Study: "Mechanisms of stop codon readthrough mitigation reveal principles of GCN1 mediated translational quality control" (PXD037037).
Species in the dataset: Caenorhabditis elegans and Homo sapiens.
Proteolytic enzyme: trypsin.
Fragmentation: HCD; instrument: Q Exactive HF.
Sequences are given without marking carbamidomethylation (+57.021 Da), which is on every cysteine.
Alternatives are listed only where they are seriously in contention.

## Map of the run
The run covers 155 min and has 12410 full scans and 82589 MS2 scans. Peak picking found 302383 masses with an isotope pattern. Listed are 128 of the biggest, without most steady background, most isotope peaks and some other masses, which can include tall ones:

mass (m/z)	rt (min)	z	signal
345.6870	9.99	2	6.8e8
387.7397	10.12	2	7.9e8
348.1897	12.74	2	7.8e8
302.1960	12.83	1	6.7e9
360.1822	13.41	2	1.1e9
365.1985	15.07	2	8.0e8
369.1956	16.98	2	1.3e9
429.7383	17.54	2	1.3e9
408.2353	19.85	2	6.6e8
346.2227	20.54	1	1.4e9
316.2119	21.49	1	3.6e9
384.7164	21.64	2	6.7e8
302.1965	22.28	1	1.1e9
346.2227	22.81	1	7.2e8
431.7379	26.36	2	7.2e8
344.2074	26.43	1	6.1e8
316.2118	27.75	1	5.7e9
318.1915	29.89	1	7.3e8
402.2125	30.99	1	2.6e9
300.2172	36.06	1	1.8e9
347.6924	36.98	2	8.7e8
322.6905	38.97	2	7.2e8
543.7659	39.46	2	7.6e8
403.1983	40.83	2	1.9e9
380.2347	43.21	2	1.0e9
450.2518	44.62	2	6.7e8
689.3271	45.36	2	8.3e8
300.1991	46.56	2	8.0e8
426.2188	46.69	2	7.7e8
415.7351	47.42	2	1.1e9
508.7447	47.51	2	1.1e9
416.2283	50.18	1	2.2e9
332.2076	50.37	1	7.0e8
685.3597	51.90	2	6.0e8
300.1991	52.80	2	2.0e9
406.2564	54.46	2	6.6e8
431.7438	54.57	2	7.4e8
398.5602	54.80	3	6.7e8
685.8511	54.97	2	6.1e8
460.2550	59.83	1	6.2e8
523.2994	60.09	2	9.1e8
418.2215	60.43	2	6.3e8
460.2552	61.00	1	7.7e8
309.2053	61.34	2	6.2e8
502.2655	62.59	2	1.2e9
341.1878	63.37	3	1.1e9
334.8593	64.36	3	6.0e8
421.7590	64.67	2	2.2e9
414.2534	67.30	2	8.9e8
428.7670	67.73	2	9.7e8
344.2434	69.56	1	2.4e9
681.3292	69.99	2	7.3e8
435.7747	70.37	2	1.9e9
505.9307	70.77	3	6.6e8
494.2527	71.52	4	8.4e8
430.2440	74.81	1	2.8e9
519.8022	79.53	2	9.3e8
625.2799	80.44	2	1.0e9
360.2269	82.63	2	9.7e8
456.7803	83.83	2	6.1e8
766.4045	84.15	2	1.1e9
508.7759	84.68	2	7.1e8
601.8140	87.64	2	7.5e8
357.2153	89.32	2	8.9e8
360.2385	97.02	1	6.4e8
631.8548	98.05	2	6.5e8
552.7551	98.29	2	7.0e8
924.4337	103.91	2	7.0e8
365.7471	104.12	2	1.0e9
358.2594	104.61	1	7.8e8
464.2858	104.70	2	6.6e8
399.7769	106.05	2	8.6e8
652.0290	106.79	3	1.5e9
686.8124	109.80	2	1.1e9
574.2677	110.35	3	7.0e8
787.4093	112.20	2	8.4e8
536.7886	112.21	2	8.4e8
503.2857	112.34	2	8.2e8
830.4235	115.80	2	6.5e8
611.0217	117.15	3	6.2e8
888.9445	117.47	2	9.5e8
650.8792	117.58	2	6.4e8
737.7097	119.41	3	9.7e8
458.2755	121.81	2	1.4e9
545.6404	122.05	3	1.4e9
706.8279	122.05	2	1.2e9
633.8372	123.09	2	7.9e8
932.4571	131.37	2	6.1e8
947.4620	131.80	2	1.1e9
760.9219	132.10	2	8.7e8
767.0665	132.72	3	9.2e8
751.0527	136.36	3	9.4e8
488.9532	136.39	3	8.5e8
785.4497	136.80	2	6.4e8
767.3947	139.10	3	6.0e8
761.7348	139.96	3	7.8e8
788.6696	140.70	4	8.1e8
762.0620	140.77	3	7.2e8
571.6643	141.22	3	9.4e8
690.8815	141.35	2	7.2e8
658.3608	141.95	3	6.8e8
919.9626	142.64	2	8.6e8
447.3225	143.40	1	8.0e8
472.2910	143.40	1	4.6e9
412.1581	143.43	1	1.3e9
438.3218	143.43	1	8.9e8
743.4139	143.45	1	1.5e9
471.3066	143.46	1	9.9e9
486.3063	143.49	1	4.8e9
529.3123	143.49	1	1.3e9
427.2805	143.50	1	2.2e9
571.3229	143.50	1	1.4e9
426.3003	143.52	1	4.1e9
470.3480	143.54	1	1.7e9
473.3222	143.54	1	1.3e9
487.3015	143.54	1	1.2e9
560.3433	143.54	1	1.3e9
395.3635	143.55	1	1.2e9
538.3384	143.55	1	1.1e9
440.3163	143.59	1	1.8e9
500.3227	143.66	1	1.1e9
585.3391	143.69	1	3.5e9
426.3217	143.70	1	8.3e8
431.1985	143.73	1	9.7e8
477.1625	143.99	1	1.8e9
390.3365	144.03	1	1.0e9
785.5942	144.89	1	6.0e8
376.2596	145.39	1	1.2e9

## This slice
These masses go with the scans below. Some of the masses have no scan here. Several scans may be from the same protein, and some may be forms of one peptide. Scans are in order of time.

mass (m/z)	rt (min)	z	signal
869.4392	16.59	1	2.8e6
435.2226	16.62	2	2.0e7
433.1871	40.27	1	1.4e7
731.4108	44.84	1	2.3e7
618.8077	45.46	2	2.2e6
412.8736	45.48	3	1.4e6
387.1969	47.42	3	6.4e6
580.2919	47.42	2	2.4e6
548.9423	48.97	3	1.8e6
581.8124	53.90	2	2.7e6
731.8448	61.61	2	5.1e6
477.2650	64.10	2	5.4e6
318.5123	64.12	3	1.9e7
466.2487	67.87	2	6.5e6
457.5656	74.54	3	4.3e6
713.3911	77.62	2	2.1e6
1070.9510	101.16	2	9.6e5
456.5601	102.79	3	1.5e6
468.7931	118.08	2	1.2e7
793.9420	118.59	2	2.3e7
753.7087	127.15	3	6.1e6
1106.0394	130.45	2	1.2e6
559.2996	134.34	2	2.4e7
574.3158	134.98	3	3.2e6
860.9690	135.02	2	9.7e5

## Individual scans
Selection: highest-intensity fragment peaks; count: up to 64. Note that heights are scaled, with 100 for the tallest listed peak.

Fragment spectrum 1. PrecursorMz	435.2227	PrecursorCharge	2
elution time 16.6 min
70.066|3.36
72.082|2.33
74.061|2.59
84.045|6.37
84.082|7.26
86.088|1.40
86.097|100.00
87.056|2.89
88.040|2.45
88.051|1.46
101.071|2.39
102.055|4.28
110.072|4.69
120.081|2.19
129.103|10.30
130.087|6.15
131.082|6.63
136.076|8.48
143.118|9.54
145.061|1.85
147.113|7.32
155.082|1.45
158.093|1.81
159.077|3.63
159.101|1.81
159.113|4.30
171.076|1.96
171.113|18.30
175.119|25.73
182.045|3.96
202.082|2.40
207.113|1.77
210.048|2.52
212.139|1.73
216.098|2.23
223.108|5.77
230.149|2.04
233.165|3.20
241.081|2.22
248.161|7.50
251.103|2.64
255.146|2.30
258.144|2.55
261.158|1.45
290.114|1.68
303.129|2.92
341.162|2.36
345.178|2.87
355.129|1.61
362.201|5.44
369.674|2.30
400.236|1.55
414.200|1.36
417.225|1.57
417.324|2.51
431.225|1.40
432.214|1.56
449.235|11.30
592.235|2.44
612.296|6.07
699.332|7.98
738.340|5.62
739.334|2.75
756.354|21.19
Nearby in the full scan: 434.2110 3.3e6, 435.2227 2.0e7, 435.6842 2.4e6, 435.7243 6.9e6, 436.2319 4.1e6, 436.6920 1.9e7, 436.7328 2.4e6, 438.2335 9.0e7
Candidate sequences:
1) LGSYSNTK, 0.99
Assigned peaks: 147.113: y1; 248.161: y2; 362.201: y3; 449.235: y4; 612.296: y5; 699.332: y6; 756.354: y7; 171.113: b2; 258.144: b3; 129.103: y1-H2O; 130.087: y1-NH3; 345.178: y3-NH3; 431.225: y4-H2O; 432.214: y4-NH3; 341.162: y6-H2O^2; 738.340: y7-H2O; 739.334: y7-NH3; 369.674: y7-H2O^2; 143.118: a2; 230.149: a3; 145.061: int. GS; 202.082: int. SN; 216.098: int. NT; 223.108: int. SY-CO; 251.103: int. SY; 303.129: int. SNT; 74.061: T immonium; 84.082: K-NH3 immonium; 86.097: L/I immonium; 87.056: N immonium; 136.076: Y immonium

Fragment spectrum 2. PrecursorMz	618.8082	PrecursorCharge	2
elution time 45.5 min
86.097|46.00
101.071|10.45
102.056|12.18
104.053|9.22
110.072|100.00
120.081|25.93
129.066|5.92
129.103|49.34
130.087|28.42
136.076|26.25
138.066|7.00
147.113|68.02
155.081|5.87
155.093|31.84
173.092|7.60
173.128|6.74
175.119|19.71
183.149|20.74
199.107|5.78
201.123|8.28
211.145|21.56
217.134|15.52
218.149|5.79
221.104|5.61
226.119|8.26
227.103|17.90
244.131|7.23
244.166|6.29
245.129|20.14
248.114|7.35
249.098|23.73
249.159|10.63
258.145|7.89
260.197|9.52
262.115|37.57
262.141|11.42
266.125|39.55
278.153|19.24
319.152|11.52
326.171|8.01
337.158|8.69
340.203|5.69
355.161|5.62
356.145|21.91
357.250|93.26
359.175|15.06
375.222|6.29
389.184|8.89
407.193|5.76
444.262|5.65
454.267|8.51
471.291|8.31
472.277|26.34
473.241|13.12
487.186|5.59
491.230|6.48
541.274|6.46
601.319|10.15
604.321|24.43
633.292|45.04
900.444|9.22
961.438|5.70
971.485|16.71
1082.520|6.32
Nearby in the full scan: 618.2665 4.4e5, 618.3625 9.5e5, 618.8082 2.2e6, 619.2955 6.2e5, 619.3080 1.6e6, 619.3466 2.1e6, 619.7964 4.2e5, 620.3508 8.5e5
Candidate sequences:
1) HQAGPLPEEMK, 0.99
Assigned peaks: 147.113: y1; 278.153: y2; 407.193: y3; 633.292: y5; 900.444: y8; 971.485: y9; 266.125: b2; 337.158: b3; 491.230: b5; 604.321: b6; 129.103: y1-H2O; 130.087: y1-NH3; 389.184: y3-H2O; 1082.520: y10-NH3; 541.274: y10-H2O^2; 248.114: b2-H2O; 249.098: b2-NH3; 319.152: b3-H2O; 129.066: int. AG; 155.081: int. GP; 183.149: int. PL-CO; 199.107: int. PE-CO; 211.145: int. PL; 226.119: int. AGP; 227.103: int. PE; 356.145: int. PEE; 487.186: int. PEEM; 86.097: L/I immonium; 101.071: Q immonium; 102.056: E immonium; 104.053: M immonium; 110.072: H immonium

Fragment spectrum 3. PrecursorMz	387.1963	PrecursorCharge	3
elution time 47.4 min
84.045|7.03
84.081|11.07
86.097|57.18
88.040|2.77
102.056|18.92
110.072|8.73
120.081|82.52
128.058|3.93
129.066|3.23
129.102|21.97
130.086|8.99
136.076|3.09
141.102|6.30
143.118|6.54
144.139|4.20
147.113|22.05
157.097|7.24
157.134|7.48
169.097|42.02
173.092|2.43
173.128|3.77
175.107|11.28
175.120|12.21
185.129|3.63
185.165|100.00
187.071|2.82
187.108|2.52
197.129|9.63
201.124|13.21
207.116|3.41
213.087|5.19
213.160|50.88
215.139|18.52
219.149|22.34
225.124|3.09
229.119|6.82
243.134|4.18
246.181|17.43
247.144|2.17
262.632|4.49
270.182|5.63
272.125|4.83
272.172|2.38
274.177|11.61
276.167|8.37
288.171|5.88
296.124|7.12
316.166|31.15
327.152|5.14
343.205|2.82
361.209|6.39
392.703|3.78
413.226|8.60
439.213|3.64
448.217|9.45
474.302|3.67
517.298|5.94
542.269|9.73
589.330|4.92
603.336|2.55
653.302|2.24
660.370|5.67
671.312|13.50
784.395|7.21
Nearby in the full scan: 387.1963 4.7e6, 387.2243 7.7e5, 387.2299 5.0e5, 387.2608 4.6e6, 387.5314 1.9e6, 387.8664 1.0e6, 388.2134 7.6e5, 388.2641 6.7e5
Candidate sequences:
1) FVELEEHTR, 0.99
Assigned peaks: 175.120: y1; 276.167: y2; 413.226: y3; 207.116: y3^2; 542.269: y4; 671.312: y5; 784.395: y6; 392.703: y6^2; 247.144: b2; 262.632: y4-H2O^2; 653.302: y5-H2O; 327.152: y5-H2O^2; 448.217: y7-H2O^2; 219.149: a2; 84.045: E-H2O immonium; 86.097: L/I immonium; 102.056: E immonium; 110.072: H immonium; 120.081: F immonium

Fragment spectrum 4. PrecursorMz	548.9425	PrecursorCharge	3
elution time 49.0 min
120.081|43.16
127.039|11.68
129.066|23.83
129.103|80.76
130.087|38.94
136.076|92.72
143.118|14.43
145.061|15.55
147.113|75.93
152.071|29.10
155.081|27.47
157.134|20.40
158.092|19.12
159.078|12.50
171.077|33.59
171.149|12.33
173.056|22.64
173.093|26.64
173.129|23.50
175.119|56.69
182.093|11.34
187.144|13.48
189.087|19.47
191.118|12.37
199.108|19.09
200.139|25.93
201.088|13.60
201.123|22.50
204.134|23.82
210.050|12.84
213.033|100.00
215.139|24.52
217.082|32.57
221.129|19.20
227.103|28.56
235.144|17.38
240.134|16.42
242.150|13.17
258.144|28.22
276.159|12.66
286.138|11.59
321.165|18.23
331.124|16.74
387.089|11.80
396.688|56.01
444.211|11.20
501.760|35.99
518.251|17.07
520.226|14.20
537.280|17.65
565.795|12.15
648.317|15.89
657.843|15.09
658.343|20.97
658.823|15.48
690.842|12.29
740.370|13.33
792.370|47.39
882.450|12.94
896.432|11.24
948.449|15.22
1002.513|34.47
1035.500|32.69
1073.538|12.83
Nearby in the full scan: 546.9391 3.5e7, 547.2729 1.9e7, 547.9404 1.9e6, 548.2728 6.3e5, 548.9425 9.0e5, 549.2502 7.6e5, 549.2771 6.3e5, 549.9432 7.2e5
Candidate sequences:
1) TDNLQAPGSIKDEEK, 0.99
Assigned peaks: 147.113: y1; 276.159: y2; 520.226: y4; 648.317: y5; 1002.513: y9; 501.760: y9^2; 1073.538: y10; 537.280: y10^2; 657.843: y12^2; 217.082: b2; 331.124: b3; 444.211: b4; 740.370: b7; 129.103: y1-H2O; 130.087: y1-NH3; 258.144: y2-H2O; 189.087: a2; 658.343: y12^2 13C

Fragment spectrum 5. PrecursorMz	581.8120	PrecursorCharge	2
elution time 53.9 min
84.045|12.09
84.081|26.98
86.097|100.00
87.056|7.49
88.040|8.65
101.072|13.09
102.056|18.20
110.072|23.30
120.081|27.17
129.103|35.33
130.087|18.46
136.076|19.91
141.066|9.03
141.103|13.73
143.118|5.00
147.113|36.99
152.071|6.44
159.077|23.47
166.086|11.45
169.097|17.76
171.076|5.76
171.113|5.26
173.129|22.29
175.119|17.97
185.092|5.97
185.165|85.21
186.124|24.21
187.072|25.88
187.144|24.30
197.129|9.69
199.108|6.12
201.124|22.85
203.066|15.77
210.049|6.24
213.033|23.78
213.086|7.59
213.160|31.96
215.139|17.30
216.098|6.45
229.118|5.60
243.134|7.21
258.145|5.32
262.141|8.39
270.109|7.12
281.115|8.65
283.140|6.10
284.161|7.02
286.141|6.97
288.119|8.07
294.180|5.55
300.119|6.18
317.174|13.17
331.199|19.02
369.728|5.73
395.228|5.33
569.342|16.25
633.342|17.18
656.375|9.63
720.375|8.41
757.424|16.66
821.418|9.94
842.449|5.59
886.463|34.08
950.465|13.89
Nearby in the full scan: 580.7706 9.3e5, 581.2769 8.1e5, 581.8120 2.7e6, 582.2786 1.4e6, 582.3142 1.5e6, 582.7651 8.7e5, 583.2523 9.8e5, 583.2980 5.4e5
Candidate sequences:
1) VIETSPTIM[Oxidation]R, 0.80
Assigned peaks: 175.119: y1; 633.342: y5; 317.174: y5^2; 720.375: y6; 821.418: y7; 950.465: y8; 213.160: b2; 569.342: y5-CH4SO; 656.375: y6-CH4SO; 757.424: y7-CH4SO; 886.463: y8-CH4SO; 185.165: a2; 286.141: int. TSP; 84.045: E-H2O immonium; 86.097: L/I immonium; 102.056: E immonium

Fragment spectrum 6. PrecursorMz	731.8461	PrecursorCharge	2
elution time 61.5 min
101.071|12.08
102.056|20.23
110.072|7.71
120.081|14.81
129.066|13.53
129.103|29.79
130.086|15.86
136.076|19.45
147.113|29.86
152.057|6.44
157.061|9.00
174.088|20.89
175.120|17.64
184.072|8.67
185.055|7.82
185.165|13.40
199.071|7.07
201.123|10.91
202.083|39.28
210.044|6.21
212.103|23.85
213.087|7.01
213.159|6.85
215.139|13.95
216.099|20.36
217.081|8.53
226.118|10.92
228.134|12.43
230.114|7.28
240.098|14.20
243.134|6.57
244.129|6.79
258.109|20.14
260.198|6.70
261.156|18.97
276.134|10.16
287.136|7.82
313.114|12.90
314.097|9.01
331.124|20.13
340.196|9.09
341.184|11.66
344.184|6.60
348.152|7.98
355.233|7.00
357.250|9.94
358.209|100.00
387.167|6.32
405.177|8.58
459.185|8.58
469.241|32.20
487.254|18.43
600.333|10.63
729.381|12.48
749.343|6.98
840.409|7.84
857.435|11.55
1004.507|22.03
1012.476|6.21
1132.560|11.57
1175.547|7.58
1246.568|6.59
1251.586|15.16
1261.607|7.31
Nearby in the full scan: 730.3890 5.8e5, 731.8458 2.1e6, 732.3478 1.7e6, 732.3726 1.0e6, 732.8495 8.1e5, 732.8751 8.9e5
Candidate sequences:
1) NSEQFQEIEPNK, 0.99
Assigned peaks: 147.113: y1; 261.156: y2; 358.209: y3; 487.254: y4; 600.333: y5; 729.381: y6; 857.435: y7; 1004.507: y8; 1132.560: y9; 1261.607: y10; 202.083: b2; 331.124: b3; 459.185: b4; 129.103: y1-H2O; 130.086: y1-NH3; 244.129: y2-NH3; 340.196: y3-H2O; 341.184: y3-NH3; 469.241: y4-H2O; 840.409: y7-NH3; 184.072: b2-H2O; 185.055: b2-NH3; 313.114: b3-H2O; 314.097: b3-NH3; 174.088: a2; 199.071: int. SE-H2O; 212.103: int. PN; 215.139: int. EI-CO; 217.081: int. SE; 230.114: int. EQ-CO; 240.098: int. EQ-H2O; 243.134: int. EI; 258.109: int. EQ; 276.134: int. QF; 387.167: int. EQF-H2O; 405.177: int. EQF; 101.071: Q immonium; 102.056: E immonium; 120.081: F immonium

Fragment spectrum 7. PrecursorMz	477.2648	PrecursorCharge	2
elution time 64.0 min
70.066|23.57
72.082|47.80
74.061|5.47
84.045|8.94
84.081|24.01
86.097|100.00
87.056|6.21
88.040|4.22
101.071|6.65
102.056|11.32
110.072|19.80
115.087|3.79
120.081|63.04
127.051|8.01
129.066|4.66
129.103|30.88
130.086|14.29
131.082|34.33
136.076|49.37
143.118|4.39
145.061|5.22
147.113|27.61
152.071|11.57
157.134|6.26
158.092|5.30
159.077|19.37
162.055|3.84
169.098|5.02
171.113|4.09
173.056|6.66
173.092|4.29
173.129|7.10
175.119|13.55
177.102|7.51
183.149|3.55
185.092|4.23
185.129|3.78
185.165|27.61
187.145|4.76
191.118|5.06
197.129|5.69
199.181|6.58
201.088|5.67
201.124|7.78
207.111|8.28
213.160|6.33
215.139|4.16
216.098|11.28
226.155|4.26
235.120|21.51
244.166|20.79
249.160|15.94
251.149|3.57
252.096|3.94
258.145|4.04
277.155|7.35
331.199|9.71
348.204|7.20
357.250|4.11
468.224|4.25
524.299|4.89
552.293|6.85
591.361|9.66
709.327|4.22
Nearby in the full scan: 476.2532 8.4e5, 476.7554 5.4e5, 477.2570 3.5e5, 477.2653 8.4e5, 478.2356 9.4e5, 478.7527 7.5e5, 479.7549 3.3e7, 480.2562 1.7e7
Candidate sequences:
1) SAGFPHLPK, 0.98
Assigned peaks: 147.113: y1; 244.166: y2; 357.250: y3; 591.361: y5; 159.077: b2; 216.098: b3; 129.103: y1-H2O; 130.086: y1-NH3; 226.155: y2-H2O; 131.082: a2; 101.071: int. AG-CO; 129.066: int. AG; 235.120: int. PH; 251.149: int. HL; 348.204: int. PHL; 70.066: P immonium; 84.081: K-NH3 immonium; 86.097: L/I immonium; 110.072: H immonium; 120.081: F immonium

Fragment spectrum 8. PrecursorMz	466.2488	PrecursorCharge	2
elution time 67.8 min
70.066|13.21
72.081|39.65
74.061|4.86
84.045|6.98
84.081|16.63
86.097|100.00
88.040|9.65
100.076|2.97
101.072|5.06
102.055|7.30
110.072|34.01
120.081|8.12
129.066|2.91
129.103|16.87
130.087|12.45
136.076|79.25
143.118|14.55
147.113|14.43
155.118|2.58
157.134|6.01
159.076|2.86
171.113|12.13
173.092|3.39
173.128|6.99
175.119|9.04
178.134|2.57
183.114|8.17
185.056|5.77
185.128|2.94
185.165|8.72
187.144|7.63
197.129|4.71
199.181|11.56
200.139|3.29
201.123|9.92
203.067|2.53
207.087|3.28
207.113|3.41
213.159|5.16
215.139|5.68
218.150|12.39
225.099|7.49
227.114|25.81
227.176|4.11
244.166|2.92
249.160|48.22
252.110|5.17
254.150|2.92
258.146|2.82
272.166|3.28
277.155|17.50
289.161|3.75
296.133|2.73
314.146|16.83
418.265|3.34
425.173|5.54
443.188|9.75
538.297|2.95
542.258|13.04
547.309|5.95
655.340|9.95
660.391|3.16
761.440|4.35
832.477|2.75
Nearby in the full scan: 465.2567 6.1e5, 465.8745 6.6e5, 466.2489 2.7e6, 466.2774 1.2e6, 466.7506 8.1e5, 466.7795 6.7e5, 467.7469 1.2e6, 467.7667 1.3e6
Candidate sequences:
1) YLIVESHA, 0.99
Assigned peaks: 227.114: y2; 314.146: y3; 443.188: y4; 542.258: y5; 655.340: y6; 277.155: b2; 296.133: y3-H2O; 249.160: a2; 185.165: int. IV-CO; 199.181: int. LI-CO; 207.087: int. SH-H2O; 213.159: int. IV; 225.099: int. SH; 227.176: int. LI; 72.081: V immonium; 84.045: E-H2O immonium; 86.097: L/I immonium; 102.055: E immonium; 110.072: H immonium; 136.076: Y immonium
Looks chimeric with: VATIESLAK, charge 2, m/z 466.28; its peaks: 147.113: y1; 171.113: b2; 218.150: y2; 418.265: y4; 547.309: y5; 660.391: y6; 761.440: y7; 832.477: y8

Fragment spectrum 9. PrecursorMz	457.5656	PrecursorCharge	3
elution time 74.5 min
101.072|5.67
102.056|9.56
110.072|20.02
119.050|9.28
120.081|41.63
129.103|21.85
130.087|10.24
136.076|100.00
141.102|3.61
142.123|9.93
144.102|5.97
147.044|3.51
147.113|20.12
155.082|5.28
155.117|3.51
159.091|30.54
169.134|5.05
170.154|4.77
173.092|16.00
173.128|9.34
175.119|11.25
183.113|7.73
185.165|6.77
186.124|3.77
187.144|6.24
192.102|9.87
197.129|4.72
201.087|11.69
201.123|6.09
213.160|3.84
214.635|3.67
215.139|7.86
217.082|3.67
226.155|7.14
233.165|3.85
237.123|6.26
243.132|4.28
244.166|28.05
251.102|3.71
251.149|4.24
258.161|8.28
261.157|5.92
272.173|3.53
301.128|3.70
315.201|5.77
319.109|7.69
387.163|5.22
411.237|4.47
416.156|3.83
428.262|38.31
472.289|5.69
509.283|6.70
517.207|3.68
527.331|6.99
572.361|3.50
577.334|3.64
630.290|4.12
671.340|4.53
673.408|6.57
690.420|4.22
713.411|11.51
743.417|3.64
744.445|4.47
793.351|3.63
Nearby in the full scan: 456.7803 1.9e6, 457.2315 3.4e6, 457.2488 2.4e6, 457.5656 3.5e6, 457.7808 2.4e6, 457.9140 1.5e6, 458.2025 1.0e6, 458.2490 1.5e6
Candidate sequences:
1) YTDYHLYVAPK selected as M+1, 0.80
Assigned peaks: 147.113: y1; 244.166: y2; 315.201: y3; 577.334: y5; 690.420: y6; 793.351: b6; 129.103: y1-H2O; 130.087: y1-NH3; 226.155: y2-H2O; 237.123: a2; 416.156: int. DYH; 517.207: int. TDYH; 110.072: H immonium; 136.076: Y immonium

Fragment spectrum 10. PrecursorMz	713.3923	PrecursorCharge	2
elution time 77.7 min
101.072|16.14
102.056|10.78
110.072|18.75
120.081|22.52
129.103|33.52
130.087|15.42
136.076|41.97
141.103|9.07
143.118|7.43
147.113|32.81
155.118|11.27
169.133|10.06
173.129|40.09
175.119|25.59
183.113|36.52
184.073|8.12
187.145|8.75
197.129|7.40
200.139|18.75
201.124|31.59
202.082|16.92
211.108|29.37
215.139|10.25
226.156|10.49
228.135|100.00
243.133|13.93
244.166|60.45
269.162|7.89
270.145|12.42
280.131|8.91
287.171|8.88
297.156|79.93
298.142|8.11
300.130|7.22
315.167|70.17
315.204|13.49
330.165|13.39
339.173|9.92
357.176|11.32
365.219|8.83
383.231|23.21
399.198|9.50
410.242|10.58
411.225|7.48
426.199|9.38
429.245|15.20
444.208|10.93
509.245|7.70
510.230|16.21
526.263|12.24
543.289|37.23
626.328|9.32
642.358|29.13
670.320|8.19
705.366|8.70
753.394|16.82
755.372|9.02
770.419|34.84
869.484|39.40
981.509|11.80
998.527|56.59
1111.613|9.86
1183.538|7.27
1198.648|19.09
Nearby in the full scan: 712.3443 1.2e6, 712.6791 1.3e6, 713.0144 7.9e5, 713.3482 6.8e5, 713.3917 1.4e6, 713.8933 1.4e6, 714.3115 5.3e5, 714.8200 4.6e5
Candidate sequences:
1) LNSIEVQVNNAPK, 0.99
Assigned peaks: 147.113: y1; 244.166: y2; 315.204: y3; 429.245: y4; 543.289: y5; 642.358: y6; 770.419: y7; 869.484: y8; 998.527: y9; 1111.613: y10; 1198.648: y11; 228.135: b2; 315.167: b3; 129.103: y1-H2O; 130.087: y1-NH3; 226.156: y2-H2O; 526.263: y5-NH3; 753.394: y7-NH3; 981.509: y9-NH3; 211.108: b2-NH3; 297.156: b3-H2O; 298.142: b3-NH3; 410.242: b4-H2O; 411.225: b4-NH3; 200.139: a2; 287.171: a3; 173.129: int. SI-CO; 183.113: int. SI-H2O; 184.073: int. NS-H2O; 201.124: int. SI; 202.082: int. NS; 215.139: int. IE-CO; 243.133: int. IE; 300.130: int. NNA; 330.165: int. SIE; 357.176: int. EVQ; 399.198: int. VNNA; 444.208: int. NSIE; 101.072: Q immonium; 102.056: E immonium

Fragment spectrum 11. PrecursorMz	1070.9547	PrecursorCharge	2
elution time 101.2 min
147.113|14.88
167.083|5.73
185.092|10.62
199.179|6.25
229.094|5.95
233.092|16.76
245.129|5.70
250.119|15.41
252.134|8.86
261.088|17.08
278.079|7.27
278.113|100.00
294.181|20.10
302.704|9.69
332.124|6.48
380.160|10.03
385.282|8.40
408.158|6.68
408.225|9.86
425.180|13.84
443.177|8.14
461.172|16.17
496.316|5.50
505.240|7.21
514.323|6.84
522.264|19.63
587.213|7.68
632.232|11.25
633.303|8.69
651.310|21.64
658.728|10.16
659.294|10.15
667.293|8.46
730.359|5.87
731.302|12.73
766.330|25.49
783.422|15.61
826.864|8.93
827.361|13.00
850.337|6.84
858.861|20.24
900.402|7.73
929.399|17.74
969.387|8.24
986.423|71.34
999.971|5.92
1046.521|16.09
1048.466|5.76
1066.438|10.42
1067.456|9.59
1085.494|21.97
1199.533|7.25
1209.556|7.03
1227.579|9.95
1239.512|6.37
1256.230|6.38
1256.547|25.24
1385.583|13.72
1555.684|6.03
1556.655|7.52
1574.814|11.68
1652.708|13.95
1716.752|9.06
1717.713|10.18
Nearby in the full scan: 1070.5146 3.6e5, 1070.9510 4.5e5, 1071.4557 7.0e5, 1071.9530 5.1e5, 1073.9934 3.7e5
Candidate sequences:
1) YNFPSM[Oxidation]EGNVGYDENNFK, 0.99
Assigned peaks: 147.113: y1; 294.181: y2; 408.225: y3; 522.264: y4; 651.310: y5; 766.330: y6; 929.399: y7; 986.423: y8; 1085.494: y9; 1199.533: y10; 1256.547: y11; 1385.583: y12; 858.861: y15^2; 278.113: b2; 425.180: b3; 505.240: y4-NH3; 633.303: y5-H2O; 969.387: y8-NH3; 1239.512: y11-NH3; 1652.708: y15-CH4SO; 826.864: y15-CH4SO^2; 850.337: y15-NH3^2; 261.088: b2-NH3; 408.158: b3-NH3; 250.119: a2; 167.083: int. PS-H2O; 185.092: int. PS; 229.094: int. NN; 245.129: int. FP; 461.172: int. PSM[Oxidation]E; 632.232: int. PSM[Oxidation]EGN; 827.361: y15-CH4SO^2 13C

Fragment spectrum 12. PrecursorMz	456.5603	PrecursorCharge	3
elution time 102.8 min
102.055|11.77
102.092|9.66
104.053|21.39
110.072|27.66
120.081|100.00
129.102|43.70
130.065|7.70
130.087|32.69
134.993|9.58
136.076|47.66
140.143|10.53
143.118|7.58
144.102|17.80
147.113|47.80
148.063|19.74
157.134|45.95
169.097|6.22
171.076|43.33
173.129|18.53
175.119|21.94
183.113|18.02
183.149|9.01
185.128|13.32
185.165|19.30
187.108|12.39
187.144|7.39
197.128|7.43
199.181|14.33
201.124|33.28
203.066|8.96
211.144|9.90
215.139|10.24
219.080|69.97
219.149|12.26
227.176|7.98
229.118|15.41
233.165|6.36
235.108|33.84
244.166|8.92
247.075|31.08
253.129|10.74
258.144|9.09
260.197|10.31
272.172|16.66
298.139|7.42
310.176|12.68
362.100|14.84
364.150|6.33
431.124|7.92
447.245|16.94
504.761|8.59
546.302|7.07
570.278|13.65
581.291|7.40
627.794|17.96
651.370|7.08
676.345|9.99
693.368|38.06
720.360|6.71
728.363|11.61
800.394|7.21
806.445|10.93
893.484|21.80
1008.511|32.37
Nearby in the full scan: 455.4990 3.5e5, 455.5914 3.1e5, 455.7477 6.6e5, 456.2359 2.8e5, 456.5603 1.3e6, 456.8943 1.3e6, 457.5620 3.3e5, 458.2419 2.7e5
Candidate sequences:
1) IDMDSIFRNEK, 0.99
Assigned peaks: 147.113: y1; 546.302: y4; 693.368: y5; 806.445: y6; 893.484: y7; 447.245: y7^2; 1008.511: y8; 504.761: y8^2; 570.278: y9^2; 627.794: y10^2; 229.118: b2; 129.102: y1-H2O; 130.087: y1-NH3; 258.144: y2-H2O; 676.345: y5-NH3; 201.124: a2; 362.100: int. DMD; 102.055: E immonium; 104.053: M immonium; 120.081: F immonium

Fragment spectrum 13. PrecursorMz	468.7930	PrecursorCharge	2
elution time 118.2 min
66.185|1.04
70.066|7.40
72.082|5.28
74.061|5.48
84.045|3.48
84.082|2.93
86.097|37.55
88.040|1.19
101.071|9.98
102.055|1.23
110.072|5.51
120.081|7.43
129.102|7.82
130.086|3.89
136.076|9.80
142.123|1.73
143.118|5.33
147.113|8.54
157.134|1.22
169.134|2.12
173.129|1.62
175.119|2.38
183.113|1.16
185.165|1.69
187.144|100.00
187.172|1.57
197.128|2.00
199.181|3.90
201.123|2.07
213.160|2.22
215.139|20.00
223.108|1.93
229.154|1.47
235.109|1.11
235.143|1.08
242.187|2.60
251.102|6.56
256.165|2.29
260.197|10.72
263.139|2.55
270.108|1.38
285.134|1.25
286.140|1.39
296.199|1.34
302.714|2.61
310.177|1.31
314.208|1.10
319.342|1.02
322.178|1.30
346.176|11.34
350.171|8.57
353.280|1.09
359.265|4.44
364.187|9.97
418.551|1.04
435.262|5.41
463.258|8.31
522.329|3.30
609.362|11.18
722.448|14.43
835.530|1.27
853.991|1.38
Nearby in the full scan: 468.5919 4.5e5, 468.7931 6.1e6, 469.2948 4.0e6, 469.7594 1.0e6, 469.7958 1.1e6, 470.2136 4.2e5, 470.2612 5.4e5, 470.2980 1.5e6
Candidate sequences:
1) TLISYVLK, 0.99
Assigned peaks: 147.113: y1; 260.197: y2; 359.265: y3; 522.329: y4; 609.362: y5; 722.448: y6; 835.530: y7; 215.139: b2; 129.102: y1-H2O; 130.086: y1-NH3; 242.187: y2-H2O; 197.128: b2-H2O; 74.061: a1; 187.144: a2; 173.129: int. IS-CO; 183.113: int. IS-H2O; 185.165: int. VL-CO; 201.123: int. IS; 213.160: int. VL; 223.108: int. SY-CO; 235.143: int. YV-CO; 251.102: int. SY; 263.139: int. YV; 296.199: int. LIS-H2O; 314.208: int. LIS; 346.176: int. ISY-H2O; 350.171: int. SYV; 364.187: int. ISY; 463.258: int. ISYV; 72.082: V immonium; 84.082: K-NH3 immonium; 86.097: L/I immonium; 136.076: Y immonium

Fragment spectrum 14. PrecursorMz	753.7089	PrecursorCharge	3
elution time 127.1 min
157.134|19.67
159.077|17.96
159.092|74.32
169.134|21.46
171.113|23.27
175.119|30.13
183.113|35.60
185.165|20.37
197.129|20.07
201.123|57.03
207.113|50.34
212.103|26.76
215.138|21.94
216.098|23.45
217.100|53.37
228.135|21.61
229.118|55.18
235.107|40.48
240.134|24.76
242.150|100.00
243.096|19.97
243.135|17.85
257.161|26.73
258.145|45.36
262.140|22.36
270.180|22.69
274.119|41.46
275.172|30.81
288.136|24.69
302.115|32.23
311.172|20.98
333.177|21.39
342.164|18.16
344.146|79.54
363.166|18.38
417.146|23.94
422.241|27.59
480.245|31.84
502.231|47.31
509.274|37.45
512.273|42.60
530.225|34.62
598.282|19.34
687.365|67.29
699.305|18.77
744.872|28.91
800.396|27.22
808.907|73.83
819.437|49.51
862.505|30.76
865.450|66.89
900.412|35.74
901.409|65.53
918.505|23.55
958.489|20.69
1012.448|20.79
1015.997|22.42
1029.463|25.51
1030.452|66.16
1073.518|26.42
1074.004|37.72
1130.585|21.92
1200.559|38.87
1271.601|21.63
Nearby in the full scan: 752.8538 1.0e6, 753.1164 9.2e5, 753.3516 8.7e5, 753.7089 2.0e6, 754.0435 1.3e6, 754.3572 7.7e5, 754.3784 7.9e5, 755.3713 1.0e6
Candidate sequences:
1) LDDWIQDSRPDVPNVSFQK, 0.99
Assigned peaks: 275.172: y2; 422.241: y3; 509.274: y4; 819.437: y7; 918.505: y8; 1130.585: y10; 687.365: y12^2; 744.872: y13^2; 808.907: y14^2; 865.450: y15^2; 958.489: y16^2; 1015.997: y17^2; 1073.518: y18^2; 229.118: b2; 344.146: b3; 530.225: b4; 257.161: y2-H2O; 258.145: y2-NH3; 800.396: y14-NH3^2; 201.123: a2; 502.231: a4; 311.172: int. VPN; 363.166: int. SFQ; 159.092: W immonium

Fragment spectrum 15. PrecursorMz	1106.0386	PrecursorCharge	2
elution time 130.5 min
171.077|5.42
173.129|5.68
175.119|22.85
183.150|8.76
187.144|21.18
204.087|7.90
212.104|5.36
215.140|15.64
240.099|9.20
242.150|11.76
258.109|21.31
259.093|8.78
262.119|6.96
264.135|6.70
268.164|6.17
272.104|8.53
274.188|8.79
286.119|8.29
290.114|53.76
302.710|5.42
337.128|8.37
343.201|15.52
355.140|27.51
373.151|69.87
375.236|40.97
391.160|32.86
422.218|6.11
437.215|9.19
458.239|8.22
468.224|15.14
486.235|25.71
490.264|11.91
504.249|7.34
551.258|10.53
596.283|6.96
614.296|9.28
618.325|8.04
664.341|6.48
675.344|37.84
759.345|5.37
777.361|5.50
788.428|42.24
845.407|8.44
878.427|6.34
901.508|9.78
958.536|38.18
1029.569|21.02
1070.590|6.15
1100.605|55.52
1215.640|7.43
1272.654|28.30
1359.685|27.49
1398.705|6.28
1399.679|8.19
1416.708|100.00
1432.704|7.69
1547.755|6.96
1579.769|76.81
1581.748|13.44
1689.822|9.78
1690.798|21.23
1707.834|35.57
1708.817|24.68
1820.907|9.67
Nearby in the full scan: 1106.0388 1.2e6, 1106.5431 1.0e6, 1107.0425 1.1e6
Candidate sequences:
1) SW[Oxidation]TIQYGSGDAAGILGQDTVR, 0.75
Assigned peaks: 175.119: y1; 274.188: y2; 375.236: y3; 490.264: y4; 618.325: y5; 675.344: y6; 788.428: y7; 901.508: y8; 958.536: y9; 1029.569: y10; 1100.605: y11; 1215.640: y12; 1272.654: y13; 1359.685: y14; 1416.708: y15; 1579.769: y16; 1707.834: y17; 1820.907: y18; 290.114: b2; 391.160: b3; 504.249: b4; 1398.705: y15-H2O; 1399.679: y15-NH3; 1689.822: y17-H2O; 1690.798: y17-NH3; 845.407: y17-H2O^2; 272.104: b2-H2O; 373.151: b3-H2O; 486.235: b4-H2O; 614.296: b5-H2O; 777.361: b6-H2O; 262.119: a2; 187.144: int. TI-CO; 215.140: int. TI; 242.150: int. IQ; 258.109: int. DAA; 343.201: int. TIQ

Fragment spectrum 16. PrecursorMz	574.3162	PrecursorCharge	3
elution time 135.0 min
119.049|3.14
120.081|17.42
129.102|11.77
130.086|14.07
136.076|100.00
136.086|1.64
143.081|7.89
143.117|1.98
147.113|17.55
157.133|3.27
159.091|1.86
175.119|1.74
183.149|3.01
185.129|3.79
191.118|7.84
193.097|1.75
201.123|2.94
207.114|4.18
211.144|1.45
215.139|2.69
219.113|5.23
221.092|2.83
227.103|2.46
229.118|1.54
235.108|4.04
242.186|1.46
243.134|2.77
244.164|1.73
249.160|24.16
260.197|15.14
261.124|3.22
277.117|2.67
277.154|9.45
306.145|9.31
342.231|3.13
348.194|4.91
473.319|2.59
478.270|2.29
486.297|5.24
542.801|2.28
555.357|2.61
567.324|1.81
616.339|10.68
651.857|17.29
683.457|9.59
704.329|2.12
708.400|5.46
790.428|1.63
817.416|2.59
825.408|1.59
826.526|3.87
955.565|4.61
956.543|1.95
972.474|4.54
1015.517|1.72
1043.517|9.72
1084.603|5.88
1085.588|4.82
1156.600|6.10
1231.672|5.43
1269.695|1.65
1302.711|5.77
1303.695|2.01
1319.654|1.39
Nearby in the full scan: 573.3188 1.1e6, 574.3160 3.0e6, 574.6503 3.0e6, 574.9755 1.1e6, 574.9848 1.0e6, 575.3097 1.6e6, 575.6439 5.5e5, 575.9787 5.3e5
Candidate sequences:
1) AAYLAFEEARLPELK, 0.99
Assigned peaks: 147.113: y1; 260.197: y2; 486.297: y4; 826.526: y7; 955.565: y8; 1084.603: y9; 542.801: y9^2; 1231.672: y10; 616.339: y10^2; 1302.711: y11; 651.857: y11^2; 708.400: y12^2; 143.081: b2; 306.145: b3; 129.102: y1-H2O; 130.086: y1-NH3; 242.186: y2-H2O; 157.133: int. LA-CO; 183.149: int. LP-CO; 185.129: int. LA; 191.118: int. AF-CO; 207.114: int. AY-CO; 211.144: int. LP; 215.139: int. EL-CO; 219.113: int. AF; 227.103: int. PE; 235.108: int. AY; 243.134: int. EL; 249.160: int. YL-CO; 277.117: int. FE; 277.154: int. YL; 348.194: int. AYL; 120.081: F immonium; 136.076: Y immonium

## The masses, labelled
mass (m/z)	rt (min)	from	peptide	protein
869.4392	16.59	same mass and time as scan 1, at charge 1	LGSYSNTK	asp-6
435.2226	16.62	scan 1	LGSYSNTK	asp-6
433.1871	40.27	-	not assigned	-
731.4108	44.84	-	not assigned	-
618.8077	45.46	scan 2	HQAGPLPEEMK	ver-3
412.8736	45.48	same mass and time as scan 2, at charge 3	HQAGPLPEEMK	ver-3
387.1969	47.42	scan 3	FVELEEHTR	ver-3
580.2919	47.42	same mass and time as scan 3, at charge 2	FVELEEHTR	ver-3
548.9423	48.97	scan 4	TDNLQAPGSIKDEEK	acn-1
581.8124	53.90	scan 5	VIETSPTIM[Oxidation]R (uncertain)	ver-3, if the peptide is right
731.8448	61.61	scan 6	NSEQFQEIEPNK	ver-3
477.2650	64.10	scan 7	SAGFPHLPK	acn-1
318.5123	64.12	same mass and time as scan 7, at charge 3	SAGFPHLPK	acn-1
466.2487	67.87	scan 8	YLIVESHA	ver-3
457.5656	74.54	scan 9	YTDYHLYVAPK selected as M+1 (uncertain)	ver-3, if the peptide is right
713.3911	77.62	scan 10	LNSIEVQVNNAPK	ver-3
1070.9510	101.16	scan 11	YNFPSM[Oxidation]EGNVGYDENNFK	ver-3
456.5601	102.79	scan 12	IDMDSIFRNEK	acn-1
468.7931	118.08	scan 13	TLISYVLK	acn-1
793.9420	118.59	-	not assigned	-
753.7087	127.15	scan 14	LDDWIQDSRPDVPNVSFQK	ver-3
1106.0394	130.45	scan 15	SW[Oxidation]TIQYGSGDAAGILGQDTVR (uncertain)	asp-6, if the peptide is right
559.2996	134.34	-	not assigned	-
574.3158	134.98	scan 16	AAYLAFEEARLPELK	Coiled-coil domain-containing protein (Q9GUM1)
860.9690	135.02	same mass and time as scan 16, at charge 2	AAYLAFEEARLPELK	Coiled-coil domain-containing protein (Q9GUM1)

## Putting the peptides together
- Scans 2, 3, 6, 8, 10, 11 and 14: 7 peptides of Tyrosine-protein kinase receptor ver-3 (ver-3, Q21038). These scans cover residues 39-47, 62-79, 502-513, 750-762, 813-823, 1192-1210 and 1220-1227 of its 1227 residues. Scans 5 and 9 may belong here too.
- Scans 4, 7, 12 and 13: 4 peptides of Inactive angiotensin-converting enzyme-related protein (acn-1, Q18581). These scans cover residues 166-180, 302-312, 474-482 and 675-682 of its 906 residues.